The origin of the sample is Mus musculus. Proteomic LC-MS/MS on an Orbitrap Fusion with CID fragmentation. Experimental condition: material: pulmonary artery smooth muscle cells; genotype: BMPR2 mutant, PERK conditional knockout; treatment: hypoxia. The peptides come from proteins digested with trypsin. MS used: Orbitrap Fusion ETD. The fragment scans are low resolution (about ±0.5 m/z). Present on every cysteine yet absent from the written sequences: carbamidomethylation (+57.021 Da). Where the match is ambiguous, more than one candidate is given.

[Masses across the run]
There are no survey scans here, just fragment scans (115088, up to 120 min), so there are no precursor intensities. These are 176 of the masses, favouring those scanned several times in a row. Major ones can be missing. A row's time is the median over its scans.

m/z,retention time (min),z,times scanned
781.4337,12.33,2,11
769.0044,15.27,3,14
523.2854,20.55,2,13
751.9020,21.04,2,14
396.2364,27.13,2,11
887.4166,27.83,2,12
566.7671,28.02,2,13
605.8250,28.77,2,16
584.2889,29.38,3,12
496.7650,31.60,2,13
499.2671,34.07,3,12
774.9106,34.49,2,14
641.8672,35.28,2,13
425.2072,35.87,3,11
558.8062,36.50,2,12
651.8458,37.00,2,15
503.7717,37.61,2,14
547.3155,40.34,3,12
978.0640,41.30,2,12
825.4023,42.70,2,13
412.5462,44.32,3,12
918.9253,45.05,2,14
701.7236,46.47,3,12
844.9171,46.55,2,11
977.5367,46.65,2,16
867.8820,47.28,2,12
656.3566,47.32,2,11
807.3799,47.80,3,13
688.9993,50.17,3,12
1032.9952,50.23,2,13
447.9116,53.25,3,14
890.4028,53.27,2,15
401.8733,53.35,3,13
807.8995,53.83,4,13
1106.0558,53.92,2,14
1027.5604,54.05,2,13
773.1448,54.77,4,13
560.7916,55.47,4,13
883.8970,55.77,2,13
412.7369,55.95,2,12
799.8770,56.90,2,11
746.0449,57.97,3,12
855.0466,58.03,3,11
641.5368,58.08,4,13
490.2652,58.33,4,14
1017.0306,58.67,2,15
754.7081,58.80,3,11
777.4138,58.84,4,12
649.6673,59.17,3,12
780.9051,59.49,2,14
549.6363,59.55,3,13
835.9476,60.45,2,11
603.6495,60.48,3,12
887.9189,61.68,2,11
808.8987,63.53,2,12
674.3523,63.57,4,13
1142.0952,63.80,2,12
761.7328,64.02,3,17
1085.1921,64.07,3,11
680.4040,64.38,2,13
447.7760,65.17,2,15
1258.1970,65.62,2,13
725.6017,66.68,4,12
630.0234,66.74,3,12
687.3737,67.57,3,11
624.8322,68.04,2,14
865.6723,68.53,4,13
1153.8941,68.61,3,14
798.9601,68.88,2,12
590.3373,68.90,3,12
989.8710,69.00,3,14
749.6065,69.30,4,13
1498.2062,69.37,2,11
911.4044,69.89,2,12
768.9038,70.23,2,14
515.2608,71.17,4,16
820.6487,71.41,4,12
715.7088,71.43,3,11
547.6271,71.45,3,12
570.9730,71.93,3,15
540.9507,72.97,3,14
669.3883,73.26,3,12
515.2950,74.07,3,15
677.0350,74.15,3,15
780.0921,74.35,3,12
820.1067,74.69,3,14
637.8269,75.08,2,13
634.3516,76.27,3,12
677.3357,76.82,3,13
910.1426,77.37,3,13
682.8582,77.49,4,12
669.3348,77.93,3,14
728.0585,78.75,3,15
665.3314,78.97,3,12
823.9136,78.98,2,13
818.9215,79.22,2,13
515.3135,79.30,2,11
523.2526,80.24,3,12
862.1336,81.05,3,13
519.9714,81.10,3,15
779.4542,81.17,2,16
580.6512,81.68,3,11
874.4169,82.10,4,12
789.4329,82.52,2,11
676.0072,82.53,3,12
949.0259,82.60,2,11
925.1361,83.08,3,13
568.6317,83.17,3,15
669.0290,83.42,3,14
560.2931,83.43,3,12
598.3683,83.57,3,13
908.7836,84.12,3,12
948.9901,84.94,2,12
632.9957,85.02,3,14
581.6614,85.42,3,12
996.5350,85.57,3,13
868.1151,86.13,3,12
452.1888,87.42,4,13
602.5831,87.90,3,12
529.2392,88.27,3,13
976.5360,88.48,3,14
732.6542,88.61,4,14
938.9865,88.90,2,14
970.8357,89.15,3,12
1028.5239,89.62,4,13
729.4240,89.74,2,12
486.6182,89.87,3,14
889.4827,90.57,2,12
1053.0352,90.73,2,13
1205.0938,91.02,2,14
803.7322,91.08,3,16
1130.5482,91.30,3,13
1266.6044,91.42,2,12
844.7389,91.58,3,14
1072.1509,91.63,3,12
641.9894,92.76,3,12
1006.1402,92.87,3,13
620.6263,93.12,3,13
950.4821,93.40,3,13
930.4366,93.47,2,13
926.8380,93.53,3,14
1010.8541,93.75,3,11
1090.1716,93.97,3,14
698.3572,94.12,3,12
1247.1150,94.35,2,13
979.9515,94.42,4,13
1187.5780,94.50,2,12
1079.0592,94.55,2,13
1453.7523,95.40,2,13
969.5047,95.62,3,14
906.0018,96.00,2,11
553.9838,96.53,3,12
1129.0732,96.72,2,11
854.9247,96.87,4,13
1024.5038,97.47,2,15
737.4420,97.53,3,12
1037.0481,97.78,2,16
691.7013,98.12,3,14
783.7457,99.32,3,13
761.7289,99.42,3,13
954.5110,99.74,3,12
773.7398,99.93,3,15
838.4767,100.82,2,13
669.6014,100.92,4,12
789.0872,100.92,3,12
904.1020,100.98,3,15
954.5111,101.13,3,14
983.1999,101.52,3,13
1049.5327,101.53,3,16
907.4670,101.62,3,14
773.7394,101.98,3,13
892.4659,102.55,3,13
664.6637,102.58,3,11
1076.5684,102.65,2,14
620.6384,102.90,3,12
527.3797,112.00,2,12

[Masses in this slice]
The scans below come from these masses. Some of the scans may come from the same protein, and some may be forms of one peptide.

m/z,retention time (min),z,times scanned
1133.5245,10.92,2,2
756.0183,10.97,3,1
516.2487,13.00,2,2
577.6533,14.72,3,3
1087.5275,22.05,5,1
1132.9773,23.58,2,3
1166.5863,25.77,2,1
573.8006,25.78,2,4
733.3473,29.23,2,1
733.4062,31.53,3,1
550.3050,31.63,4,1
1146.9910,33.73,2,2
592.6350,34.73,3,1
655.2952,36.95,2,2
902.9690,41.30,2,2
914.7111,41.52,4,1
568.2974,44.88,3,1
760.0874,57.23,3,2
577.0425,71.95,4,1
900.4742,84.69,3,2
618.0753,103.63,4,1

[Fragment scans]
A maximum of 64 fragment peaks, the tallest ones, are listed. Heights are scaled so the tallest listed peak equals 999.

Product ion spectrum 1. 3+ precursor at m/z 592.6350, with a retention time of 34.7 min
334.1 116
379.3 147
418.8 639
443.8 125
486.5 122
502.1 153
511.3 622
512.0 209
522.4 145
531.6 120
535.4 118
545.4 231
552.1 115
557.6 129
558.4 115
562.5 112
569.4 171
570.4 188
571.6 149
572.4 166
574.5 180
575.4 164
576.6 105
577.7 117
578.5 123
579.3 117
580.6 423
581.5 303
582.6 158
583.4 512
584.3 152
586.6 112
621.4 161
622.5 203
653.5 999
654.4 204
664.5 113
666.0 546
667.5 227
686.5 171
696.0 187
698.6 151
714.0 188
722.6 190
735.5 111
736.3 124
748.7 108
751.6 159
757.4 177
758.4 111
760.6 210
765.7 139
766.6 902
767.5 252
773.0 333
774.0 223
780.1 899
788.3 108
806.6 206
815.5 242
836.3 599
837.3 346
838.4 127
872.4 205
What each peak is:
mz,ion
815.5,b15++ or y15-H2O++
667.5,y12++
760.6,y14++
872.4,y7
722.6,b14++
570.4,y10++
696.0,y13++
757.4,y6
569.4,y4
486.5,y8++
758.4,y6 isotope
Top hit: QKEGPPPAVDGMHVWK
Certainty: 99%
Protein: Prenylcysteine oxidase 1 (Pcyox1, Q9CQF9)

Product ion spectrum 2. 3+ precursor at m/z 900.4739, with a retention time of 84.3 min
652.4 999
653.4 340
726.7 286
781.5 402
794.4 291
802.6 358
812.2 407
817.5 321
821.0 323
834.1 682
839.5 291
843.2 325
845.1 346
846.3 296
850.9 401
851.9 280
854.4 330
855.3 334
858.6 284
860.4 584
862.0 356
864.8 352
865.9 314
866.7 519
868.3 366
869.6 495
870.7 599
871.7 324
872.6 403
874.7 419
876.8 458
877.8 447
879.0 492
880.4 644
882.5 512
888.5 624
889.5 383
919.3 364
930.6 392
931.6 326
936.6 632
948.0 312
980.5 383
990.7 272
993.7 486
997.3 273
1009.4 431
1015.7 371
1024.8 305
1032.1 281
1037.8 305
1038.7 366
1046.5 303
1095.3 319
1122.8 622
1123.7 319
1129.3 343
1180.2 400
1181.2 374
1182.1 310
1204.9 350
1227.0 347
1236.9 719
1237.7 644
What each peak is:
mz,ion
652.4,y6
1236.9,y22++
936.6,y16++
1122.8,y20++
993.7,y17++
1009.4,y9
781.5,y7
1180.2,y21++
653.4,y6 isotope
1024.8,b18++
Top hit: QVLDGNSNPYDVFLKDLEPPIVAR
Certainty: 90%
Protein: Discoidin domain-containing receptor 2 (Ddr2, Q62371)

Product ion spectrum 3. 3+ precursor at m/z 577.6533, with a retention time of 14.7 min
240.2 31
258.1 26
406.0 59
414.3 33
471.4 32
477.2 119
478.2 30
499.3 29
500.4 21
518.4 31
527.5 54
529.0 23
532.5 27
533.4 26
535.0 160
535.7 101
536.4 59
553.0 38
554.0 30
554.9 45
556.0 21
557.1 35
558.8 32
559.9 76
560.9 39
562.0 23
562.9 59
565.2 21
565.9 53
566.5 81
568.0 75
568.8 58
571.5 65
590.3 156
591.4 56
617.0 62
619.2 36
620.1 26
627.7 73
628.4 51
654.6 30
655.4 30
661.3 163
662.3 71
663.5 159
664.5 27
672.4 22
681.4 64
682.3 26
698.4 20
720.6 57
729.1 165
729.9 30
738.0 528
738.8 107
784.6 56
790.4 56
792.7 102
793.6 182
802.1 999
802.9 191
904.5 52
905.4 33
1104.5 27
What each peak is:
mz,ion
793.6,y7
590.3,y5-NH3
566.5,y10++
681.4,y12++
536.4,y4
562.9,b11++
591.4,y5-NH3 isotope
Top hit: GKSPQTPELVSALTFR
Certainty: 90%
Protein: Constitutive coactivator of PPAR-gamma-like protein 2 (Fam120c, Q8C3F2)

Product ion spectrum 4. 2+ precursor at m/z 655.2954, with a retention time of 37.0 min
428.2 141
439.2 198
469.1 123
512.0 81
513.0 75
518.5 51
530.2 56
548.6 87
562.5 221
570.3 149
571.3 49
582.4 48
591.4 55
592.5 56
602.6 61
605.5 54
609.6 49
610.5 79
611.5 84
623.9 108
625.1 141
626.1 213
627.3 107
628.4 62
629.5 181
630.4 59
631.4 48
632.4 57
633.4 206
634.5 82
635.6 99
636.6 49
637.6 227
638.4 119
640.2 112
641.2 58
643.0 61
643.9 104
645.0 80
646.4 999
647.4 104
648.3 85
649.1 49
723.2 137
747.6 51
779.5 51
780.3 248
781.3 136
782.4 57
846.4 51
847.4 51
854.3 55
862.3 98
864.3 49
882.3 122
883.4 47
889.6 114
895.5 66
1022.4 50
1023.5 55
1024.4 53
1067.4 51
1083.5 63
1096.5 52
What each peak is:
mz,ion
646.4,p-H2O++
780.3,y6
439.2,y3
570.3,y4
723.2,b7-NH3
781.3,y6 isotope
895.5,y7
530.2,b5
854.3,b8-NH3
1067.4,y9
571.3,y4 isotope
Top hit: QNGDDPLMTYR
Certainty: 99%
Protein: Prelamin-A/C (Lmna, P48678)

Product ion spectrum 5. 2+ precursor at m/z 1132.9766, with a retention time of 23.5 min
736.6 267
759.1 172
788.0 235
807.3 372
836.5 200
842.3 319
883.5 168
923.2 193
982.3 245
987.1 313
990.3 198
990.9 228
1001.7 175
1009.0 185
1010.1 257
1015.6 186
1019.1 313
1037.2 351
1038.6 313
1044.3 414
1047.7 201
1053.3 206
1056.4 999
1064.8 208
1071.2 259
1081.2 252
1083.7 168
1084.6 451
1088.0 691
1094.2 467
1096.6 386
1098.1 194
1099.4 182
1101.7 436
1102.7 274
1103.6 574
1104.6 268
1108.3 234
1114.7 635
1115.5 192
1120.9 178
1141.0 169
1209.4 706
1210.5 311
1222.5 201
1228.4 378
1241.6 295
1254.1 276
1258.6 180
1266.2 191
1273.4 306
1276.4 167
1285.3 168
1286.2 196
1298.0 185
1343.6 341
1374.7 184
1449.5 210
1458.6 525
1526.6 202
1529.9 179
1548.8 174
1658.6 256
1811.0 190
What each peak is:
mz,ion
1056.4,b9
1209.4,y11
1458.6,b13
1228.4,b11
807.3,y7
1037.2,y9
1343.6,b12
842.3,b7
1210.5,y11 isotope
1658.6,b15
Top hit: LERENAEVDGDDDAEEMEAK
Certainty: 90%
Protein: Eukaryotic translation initiation factor 2 subunit 1 (Eif2s1, Q6ZWX6)

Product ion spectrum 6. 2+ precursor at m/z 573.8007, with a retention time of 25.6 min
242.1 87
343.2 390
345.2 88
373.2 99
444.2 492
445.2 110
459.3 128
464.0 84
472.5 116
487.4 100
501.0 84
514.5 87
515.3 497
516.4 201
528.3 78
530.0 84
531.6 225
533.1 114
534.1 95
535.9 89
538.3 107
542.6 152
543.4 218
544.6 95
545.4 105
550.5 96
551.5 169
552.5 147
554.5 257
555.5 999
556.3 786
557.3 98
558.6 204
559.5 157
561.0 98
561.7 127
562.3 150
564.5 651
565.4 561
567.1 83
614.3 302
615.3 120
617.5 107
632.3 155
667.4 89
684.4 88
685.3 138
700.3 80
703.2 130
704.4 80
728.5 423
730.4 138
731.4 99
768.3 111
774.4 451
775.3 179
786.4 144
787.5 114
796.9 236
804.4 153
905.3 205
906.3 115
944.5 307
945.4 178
What each peak is:
mz,ion
564.5,p-H2O++
515.3,y4
614.3,y5
516.4,y4 isotope
632.3,b6
615.3,y5 isotope
533.1,b5
Top hit: DDGNMVKVLR
Certainty: 75%
Close rivals: other (confidence 25%)
Protein: WD repeat and SOCS box-containing protein 1 (Wsb1, O54927), if the peptide is right

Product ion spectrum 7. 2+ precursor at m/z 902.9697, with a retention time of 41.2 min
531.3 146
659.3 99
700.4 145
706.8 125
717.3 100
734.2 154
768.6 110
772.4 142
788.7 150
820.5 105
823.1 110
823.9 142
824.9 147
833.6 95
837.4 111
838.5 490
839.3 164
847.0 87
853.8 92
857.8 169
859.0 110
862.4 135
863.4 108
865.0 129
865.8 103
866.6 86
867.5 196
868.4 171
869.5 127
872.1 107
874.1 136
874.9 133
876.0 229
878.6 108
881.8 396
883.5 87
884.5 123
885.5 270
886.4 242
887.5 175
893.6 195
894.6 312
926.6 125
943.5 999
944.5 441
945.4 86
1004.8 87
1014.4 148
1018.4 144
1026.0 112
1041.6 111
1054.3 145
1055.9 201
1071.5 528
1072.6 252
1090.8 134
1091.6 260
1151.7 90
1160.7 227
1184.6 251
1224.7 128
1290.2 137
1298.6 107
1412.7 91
What each peak is:
mz,ion
943.5,y8
1071.5,y9
944.5,y8 isotope
1072.6,y9 isotope
1184.6,y10
886.4,y7
867.5,y15++
887.5,y7 isotope
734.2,b7
531.3,y4
772.4,y6
823.9,y14++
862.4,b8
1298.6,y11
717.3,b7-NH3
659.3,y5
1412.7,y12
Top hit: ASAYNNLKGNLQNLER
Certainty: 99%
Protein: V-type proton ATPase subunit C 1 (Atp6v1c1, Q9Z1G3)

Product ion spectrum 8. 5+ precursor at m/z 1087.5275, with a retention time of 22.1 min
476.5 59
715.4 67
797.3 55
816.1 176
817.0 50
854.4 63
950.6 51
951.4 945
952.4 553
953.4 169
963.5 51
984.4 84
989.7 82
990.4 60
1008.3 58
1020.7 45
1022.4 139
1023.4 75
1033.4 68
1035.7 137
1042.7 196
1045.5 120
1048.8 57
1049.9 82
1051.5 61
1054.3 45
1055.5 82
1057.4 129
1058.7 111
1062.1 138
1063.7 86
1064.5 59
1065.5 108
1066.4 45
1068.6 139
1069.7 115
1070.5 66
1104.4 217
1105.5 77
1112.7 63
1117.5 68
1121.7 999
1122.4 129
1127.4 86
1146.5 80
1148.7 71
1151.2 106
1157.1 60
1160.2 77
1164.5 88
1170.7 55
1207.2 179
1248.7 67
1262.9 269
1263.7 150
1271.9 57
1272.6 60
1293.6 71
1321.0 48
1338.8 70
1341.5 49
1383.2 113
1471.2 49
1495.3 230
What each peak is: no ion series assigned
Top hit: no confident match

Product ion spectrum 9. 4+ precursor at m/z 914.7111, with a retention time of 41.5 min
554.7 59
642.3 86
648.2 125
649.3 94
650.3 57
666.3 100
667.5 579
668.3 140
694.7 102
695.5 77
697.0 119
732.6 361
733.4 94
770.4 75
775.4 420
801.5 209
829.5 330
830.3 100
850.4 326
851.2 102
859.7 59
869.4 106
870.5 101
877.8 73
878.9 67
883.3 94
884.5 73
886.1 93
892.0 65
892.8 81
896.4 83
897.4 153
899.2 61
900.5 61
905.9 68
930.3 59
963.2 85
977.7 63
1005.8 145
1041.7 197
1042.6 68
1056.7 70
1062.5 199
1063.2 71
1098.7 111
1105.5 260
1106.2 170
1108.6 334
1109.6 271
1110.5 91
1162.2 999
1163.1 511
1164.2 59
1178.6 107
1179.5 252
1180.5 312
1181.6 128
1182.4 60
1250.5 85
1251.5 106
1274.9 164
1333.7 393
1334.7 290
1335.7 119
What each peak is:
mz,ion
1162.2,b21++
667.5,y13++
775.4,b21+++
1333.7,y13
732.6,b20+++
1108.6,y11
829.5,b15++
850.4,b23+++
1334.7,y13 isotope
1109.6,y11 isotope
1105.5,b31+++
1062.5,b30+++
1041.7,b19++
1274.9,b23++
697.0,b12++
869.4,y8
642.3,y6
770.4,y7
977.7,b18++
554.7,y11++
Top hit: GPEEDLSHRNQEPPAPAQQLQPQPAAVQGLEPAR
Certainty: 90%
Protein: Putative divalent cation/proton antiporter TMEM165 (Tmem165, P52875)

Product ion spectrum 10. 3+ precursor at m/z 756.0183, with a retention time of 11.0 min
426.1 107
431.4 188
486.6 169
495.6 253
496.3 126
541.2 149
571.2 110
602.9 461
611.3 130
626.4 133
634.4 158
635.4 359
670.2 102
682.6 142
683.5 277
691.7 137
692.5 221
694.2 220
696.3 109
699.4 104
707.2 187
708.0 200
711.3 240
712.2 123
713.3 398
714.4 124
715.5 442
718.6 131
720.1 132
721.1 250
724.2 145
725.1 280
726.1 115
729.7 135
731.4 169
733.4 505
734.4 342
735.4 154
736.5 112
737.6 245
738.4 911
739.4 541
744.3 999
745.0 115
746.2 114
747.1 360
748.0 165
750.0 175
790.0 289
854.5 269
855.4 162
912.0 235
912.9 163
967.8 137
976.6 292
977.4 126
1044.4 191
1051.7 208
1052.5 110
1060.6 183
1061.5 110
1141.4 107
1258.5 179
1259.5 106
What each peak is:
mz,ion
733.4,y6
602.9,y10++
713.3,y19+++
976.6,y17++
790.0,y14++
854.5,y15++
912.0,y16++
694.2,y18+++ or b13-H2O++
431.4,y7++
541.2,b5-H2O
426.1,b4-H2O
670.2,b6-H2O
Top hit: EGKEDEASTDVDEKPKETMK
Certainty: 99%
Protein: Monocarboxylate transporter 1 (Slc16a1, P53986)

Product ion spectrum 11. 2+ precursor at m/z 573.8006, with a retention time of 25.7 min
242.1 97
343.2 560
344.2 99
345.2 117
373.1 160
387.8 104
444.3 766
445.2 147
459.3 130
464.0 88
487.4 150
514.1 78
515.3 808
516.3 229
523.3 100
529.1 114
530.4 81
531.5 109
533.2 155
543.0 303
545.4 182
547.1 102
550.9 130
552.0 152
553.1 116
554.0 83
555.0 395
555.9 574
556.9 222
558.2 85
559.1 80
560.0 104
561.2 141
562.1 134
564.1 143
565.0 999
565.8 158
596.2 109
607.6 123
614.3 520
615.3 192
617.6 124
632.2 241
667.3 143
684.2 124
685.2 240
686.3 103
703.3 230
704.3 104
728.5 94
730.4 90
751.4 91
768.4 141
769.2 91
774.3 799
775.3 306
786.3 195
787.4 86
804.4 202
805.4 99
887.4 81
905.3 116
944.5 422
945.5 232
What each peak is:
mz,ion
565.0,p-H2O++
515.3,y4
614.3,y5
632.2,b6
516.3,y4 isotope
615.3,y5 isotope
533.2,b5
Top hit: DDGNMVKVLR
Certainty: 90%
Protein: WD repeat and SOCS box-containing protein 1 (Wsb1, O54927)

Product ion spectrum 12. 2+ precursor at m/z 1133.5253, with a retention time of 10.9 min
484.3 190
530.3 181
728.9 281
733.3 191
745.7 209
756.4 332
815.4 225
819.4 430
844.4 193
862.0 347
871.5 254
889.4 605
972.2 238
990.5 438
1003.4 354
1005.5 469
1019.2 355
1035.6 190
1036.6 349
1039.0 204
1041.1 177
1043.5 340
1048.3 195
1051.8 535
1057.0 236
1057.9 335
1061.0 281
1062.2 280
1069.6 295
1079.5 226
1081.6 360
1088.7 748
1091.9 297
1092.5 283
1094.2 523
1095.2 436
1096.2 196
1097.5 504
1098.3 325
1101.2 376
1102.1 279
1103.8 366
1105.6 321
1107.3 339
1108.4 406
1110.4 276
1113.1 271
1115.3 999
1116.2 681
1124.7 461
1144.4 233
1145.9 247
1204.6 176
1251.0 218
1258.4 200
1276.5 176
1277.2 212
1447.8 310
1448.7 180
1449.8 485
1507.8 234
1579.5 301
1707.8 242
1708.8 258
What each peak is:
mz,ion
1124.7,p-H2O++
990.5,y8
1105.6,y9
1708.8,y15 isotope
1707.8,y15
1507.8,y13
1144.4,b11-NH3
1258.4,b12-H2O
844.4,y7-NH3
733.3,y6
1276.5,b12
1204.6,y10
Top hit: EGKEDEASTDVDEKPKETMK
Certainty: 90%
Protein: Monocarboxylate transporter 1 (Slc16a1, P53986)

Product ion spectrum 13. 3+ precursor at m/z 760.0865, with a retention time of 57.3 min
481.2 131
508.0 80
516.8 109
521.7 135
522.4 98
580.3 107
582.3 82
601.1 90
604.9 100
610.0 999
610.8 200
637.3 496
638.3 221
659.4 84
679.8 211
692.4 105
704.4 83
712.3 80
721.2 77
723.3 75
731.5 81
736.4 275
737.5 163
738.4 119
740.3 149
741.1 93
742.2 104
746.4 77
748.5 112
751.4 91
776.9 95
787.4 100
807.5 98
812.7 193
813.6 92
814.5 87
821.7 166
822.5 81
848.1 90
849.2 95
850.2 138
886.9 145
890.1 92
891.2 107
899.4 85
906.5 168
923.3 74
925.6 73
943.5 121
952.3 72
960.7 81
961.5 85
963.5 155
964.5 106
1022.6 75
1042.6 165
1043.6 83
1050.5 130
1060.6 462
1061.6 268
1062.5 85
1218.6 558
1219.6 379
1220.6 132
What each peak is:
mz,ion
610.0,y13++
1218.6,y13
637.3,y6
1060.6,b10
1219.6,y13 isotope
736.4,y7
1061.6,b10 isotope
638.3,y6 isotope
906.5,y9
821.7,b17++
1042.6,b10-H2O
737.5,y7 isotope
963.5,y10
850.2,b18++
481.2,y4
1050.5,y11
943.5,b9-H2O or y20-H2O++
580.3,y5
964.5,y10 isotope
787.4,b7
899.4,b19++
961.5,b9
659.4,y14++
746.4,y16++
Top hit: FVKELGLSSVPASGGLVGVYNGK
Certainty: 99%
Protein: Prenylcysteine oxidase 1 (Pcyox1, Q9CQF9)

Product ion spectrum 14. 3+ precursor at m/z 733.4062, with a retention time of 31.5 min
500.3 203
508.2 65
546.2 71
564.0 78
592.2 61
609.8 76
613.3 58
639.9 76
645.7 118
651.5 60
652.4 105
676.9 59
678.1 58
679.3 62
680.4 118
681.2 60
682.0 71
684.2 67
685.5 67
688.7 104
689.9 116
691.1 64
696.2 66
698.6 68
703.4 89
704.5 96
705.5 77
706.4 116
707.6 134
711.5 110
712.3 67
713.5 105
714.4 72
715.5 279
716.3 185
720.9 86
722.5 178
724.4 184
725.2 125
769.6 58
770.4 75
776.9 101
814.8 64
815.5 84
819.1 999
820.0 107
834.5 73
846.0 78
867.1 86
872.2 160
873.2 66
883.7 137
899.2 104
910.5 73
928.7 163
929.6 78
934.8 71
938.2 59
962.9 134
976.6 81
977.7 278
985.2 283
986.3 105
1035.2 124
What each peak is:
mz,ion
985.2,y19++
500.3,y4
724.4,b7
928.7,y18++
872.2,y17++
707.6,b14++
680.4,y13++
706.4,b7-H2O
Top hit: TKLLNGPDVETGTSTAIPQKK
Certainty: 99%
Protein: Putative divalent cation/proton antiporter TMEM165 (Tmem165, P52875)

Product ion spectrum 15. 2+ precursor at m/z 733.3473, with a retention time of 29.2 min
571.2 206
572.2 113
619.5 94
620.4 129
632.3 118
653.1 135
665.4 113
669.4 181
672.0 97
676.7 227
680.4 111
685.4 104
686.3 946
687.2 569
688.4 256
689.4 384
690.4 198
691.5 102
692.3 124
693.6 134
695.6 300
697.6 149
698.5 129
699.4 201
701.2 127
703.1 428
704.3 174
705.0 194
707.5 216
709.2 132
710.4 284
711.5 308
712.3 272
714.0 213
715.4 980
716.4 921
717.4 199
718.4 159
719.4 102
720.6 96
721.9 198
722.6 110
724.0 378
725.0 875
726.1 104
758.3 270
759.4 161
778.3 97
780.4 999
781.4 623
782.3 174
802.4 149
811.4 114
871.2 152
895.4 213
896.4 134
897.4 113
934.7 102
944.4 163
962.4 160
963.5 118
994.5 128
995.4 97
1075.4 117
Relative to scan 4, this peptide measures about 156.10 Da heavier. Shared peaks include scan 4's y6 and y7. Shifted by that mass: that scan's b5 to 686.3 (b6 here).
What each peak is:
mz,ion
780.4,y6
686.3,b6
781.4,y6 isotope
724.0,p-H2O++
895.4,y7
571.2,b5
Top hit: RQNGDDPLMTYR
Certainty: 90%
Protein: Prelamin-A/C (Lmna, P48678)

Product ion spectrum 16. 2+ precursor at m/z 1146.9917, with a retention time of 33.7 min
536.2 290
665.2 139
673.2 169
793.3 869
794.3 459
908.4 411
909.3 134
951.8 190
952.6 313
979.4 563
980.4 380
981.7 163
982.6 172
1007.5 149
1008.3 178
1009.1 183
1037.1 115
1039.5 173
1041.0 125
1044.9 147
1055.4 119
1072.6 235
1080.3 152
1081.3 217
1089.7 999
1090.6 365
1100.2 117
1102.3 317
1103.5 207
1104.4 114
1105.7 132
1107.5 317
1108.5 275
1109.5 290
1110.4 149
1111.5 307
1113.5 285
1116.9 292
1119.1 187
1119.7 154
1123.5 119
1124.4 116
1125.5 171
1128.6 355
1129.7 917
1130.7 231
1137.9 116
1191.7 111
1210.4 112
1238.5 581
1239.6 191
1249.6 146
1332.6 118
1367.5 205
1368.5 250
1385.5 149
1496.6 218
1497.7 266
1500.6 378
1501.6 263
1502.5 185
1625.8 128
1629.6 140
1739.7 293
What each peak is:
mz,ion
1089.7,y17++
793.3,y6
1238.5,y10
979.4,y8
794.3,y6 isotope
908.4,y7
980.4,y8 isotope
1500.6,b12
1107.5,y9
1739.7,y14 or b14-H2O
536.2,y4
1108.5,y9 isotope
1501.6,b12 isotope
1368.5,b11-NH3
1496.6,y12
1367.5,y11 or b11-H2O
1239.6,y10 isotope
1385.5,b11
665.2,y5
1625.8,y13
1055.4,b8
1137.9,p-H2O++
Top hit: DFQYNEEEMKADKEEMTR
Certainty: 99%
Protein: V-type proton ATPase subunit C 1 (Atp6v1c1, Q9Z1G3)

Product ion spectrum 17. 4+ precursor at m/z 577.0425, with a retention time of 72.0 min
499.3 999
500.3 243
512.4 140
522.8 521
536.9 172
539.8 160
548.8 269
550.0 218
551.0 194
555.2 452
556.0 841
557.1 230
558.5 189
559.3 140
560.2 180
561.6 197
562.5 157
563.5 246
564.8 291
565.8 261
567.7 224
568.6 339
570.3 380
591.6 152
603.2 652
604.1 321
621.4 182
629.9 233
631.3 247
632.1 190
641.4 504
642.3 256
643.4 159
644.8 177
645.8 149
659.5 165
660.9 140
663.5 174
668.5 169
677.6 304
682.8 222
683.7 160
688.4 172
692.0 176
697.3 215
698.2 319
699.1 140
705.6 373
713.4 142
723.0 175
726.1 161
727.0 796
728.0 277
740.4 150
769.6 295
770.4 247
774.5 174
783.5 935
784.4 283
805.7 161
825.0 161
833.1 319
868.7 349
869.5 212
What each peak is:
mz,ion
499.3,y4
783.5,b14++
727.0,b13++
641.4,y6
570.3,y5
868.7,b16++
833.1,b15++
677.6,b12++
642.3,y6 isotope
563.5,b10++
500.3,y4 isotope
740.4,y7
Top hit: TGSETHSDFYDIVLVAAPLNR
Certainty: 90%
Protein: Prenylcysteine oxidase 1 (Pcyox1, Q9CQF9)

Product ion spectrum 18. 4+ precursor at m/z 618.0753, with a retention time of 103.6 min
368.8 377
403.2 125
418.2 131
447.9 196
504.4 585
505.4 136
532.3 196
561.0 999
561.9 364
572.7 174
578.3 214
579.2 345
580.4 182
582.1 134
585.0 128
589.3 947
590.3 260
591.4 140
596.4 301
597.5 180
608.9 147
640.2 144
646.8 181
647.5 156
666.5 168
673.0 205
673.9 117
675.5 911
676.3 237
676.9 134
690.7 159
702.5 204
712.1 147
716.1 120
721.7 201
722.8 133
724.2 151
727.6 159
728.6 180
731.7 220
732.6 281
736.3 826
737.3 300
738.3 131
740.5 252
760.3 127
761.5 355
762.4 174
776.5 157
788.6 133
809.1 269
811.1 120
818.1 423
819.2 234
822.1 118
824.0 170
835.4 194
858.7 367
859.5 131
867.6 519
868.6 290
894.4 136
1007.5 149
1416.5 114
What each peak is:
mz,ion
561.0,b11++
589.3,y5
675.5,y12++
736.3,y6
504.4,b10++
867.6,b17++
818.1,b16++
368.8,y6++
858.7,b17-H2O++
761.5,b15++
596.4,y10++
737.3,y6 isotope
809.1,b16-H2O++
590.3,y5 isotope
731.7,y13++
447.9,b9++
532.3,y4
835.4,y7
646.8,y11++
824.0,y15++
724.2,b7
1007.5,b10
640.2,b13++
894.4,b9
788.6,y14++
418.2,y7++
403.2,y3
Top hit: GHMLADVVAIIGTQDIVFGEIDR
Certainty: 99%
Protein: NADH dehydrogenase [ubiquinone] iron-sulfur protein 2, mitochondrial (Ndufs2, Q91WD5)

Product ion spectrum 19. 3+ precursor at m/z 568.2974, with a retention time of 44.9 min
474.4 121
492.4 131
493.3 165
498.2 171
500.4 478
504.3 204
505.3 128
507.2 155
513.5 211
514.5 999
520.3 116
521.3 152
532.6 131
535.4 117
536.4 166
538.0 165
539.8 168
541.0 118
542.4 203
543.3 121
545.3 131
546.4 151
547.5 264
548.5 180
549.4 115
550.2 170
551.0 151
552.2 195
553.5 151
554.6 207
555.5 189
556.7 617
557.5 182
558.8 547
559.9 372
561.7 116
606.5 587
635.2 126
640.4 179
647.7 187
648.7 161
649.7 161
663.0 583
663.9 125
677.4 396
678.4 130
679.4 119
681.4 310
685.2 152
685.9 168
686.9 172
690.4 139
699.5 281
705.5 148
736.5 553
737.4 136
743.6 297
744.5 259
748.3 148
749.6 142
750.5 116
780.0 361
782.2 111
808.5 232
What each peak is:
mz,ion
556.7,y10++
606.5,y11++
663.0,y12++
736.5,y13++
677.4,y6
780.0,y14++
808.5,y15++
748.3,y7
678.4,y6 isotope
Top hit: SGSFLVQHVANLDTSK
Certainty: 99%
Protein: Semaphorin-4C (Sema4c, Q64151)

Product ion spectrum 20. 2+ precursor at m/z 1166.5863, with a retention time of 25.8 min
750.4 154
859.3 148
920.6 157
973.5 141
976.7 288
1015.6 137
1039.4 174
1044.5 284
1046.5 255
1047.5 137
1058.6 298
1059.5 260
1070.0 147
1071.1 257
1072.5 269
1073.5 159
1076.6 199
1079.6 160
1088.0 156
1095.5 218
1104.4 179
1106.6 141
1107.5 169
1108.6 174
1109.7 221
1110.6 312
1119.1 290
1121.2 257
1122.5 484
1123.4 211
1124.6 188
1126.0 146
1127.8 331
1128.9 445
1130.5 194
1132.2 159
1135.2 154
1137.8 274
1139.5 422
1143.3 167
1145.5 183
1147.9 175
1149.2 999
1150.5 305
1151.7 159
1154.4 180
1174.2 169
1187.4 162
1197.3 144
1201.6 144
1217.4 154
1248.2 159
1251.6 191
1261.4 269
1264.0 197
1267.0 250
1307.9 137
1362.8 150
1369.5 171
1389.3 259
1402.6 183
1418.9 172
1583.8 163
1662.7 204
What each peak is:
mz,ion
1058.6,b10
1072.5,y11
1145.5,b11
1402.6,y14
1073.5,y11 isotope
Top hit: SKESLQEAGKSDANTDLIGGSPK
Certainty: 90%
Protein: Monocarboxylate transporter 1 (Slc16a1, P53986)

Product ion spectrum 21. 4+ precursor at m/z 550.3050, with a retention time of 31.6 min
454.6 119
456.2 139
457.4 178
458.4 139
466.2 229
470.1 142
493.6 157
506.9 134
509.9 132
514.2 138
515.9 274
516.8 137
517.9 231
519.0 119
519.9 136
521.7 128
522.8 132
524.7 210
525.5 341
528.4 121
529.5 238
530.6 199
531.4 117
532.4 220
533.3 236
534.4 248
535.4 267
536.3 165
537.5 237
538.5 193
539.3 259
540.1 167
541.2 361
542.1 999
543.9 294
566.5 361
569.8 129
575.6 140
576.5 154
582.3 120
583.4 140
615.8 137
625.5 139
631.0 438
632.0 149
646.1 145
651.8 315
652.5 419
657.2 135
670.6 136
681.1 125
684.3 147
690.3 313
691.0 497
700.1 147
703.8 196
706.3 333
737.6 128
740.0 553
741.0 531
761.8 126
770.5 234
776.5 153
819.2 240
What each peak is:
mz,ion
631.0,y12++
566.5,y11++
515.9,y10++
534.4,b10++
684.3,y6
456.2,b4
Top hit: TKLLNGPDVETGTSTAIPQKK
Certainty: 90%
Protein: Putative divalent cation/proton antiporter TMEM165 (Tmem165, P52875)

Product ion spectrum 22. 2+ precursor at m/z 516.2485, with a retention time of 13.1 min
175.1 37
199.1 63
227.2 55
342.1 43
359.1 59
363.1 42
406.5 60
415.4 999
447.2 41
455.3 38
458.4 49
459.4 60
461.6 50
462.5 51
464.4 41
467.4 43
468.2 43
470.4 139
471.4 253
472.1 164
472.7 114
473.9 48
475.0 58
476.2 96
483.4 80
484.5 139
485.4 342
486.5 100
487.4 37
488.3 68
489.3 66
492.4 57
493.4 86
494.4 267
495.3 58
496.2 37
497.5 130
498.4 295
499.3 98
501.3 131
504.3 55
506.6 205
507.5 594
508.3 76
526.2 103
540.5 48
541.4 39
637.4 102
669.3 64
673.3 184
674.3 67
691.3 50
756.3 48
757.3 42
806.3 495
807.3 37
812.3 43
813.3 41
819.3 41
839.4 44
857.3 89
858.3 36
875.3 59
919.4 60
What each peak is:
mz,ion
415.4,y6++
507.5,p-H2O++
673.3,y5
472.7,y7++
526.2,y4
857.3,b7
488.3,b4-H2O
674.3,y5 isotope
669.3,b5
359.1,b3
756.3,b6
839.4,b7-H2O
342.1,b3-NH3
812.3,y6-NH3
363.1,y3
858.3,b7 isotope
Top hit: SDRFYSTR
Certainty: 99%
Protein: Lysosomal-associated transmembrane protein 4A (Laptm4a, Q60961)

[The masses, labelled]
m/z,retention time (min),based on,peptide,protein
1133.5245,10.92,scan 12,EGKEDEASTDVDEKPKETMK,Slc16a1
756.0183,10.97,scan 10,EGKEDEASTDVDEKPKETMK,Slc16a1
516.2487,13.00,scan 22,SDRFYSTR,Laptm4a
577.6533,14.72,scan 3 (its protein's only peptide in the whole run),GKSPQTPELVSALTFR,Fam120c (rests on one peptide)
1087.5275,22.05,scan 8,unassigned,-
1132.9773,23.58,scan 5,LERENAEVDGDDDAEEMEAK,Eif2s1
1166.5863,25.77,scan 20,SKESLQEAGKSDANTDLIGGSPK,Slc16a1
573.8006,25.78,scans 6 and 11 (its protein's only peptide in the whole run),DDGNMVKVLR,Wsb1 (rests on one peptide)
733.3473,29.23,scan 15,RQNGDDPLMTYR,Lmna
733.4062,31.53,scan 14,TKLLNGPDVETGTSTAIPQKK,Tmem165
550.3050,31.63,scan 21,TKLLNGPDVETGTSTAIPQKK,Tmem165
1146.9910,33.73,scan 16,DFQYNEEEMKADKEEMTR,Atp6v1c1
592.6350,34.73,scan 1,QKEGPPPAVDGMHVWK,Pcyox1
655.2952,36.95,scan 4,QNGDDPLMTYR,Lmna
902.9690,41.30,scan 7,ASAYNNLKGNLQNLER,Atp6v1c1
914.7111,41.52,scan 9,GPEEDLSHRNQEPPAPAQQLQPQPAAVQGLEPAR,Tmem165
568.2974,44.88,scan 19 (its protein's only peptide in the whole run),SGSFLVQHVANLDTSK,Sema4c (rests on one peptide)
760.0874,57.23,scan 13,FVKELGLSSVPASGGLVGVYNGK,Pcyox1
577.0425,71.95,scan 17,TGSETHSDFYDIVLVAAPLNR,Pcyox1
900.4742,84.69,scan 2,QVLDGNSNPYDVFLKDLEPPIVAR,Ddr2
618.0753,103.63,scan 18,GHMLADVVAIIGTQDIVFGEIDR,Ndufs2

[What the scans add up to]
- Scans 1, 13 and 17: 3 peptides of Prenylcysteine oxidase 1 (Pcyox1, Q9CQF9). These scans cover residues 102-124, 299-319 and 391-406 of its 505 residues.
- Scans 4 and 15: 2 peptides of Prelamin-A/C (Lmna, P48678). These scans cover residues 471-482 of its 665 residues.
- Scans 7 and 16: 2 peptides of V-type proton ATPase subunit C 1 (Atp6v1c1, Q9Z1G3). These scans cover residues 140-155 and 250-267 of its 382 residues.
- Scans 9, 14 and 21: 2 peptides of Putative divalent cation/proton antiporter TMEM165 (Tmem165, P52875). These scans cover residues 34-67 and 207-227 of its 323 residues.
- Scans 10, 12 and 20: 2 peptides of Monocarboxylate transporter 1 (Slc16a1, P53986). These scans cover residues 210-232 and 454-473 of its 493 residues.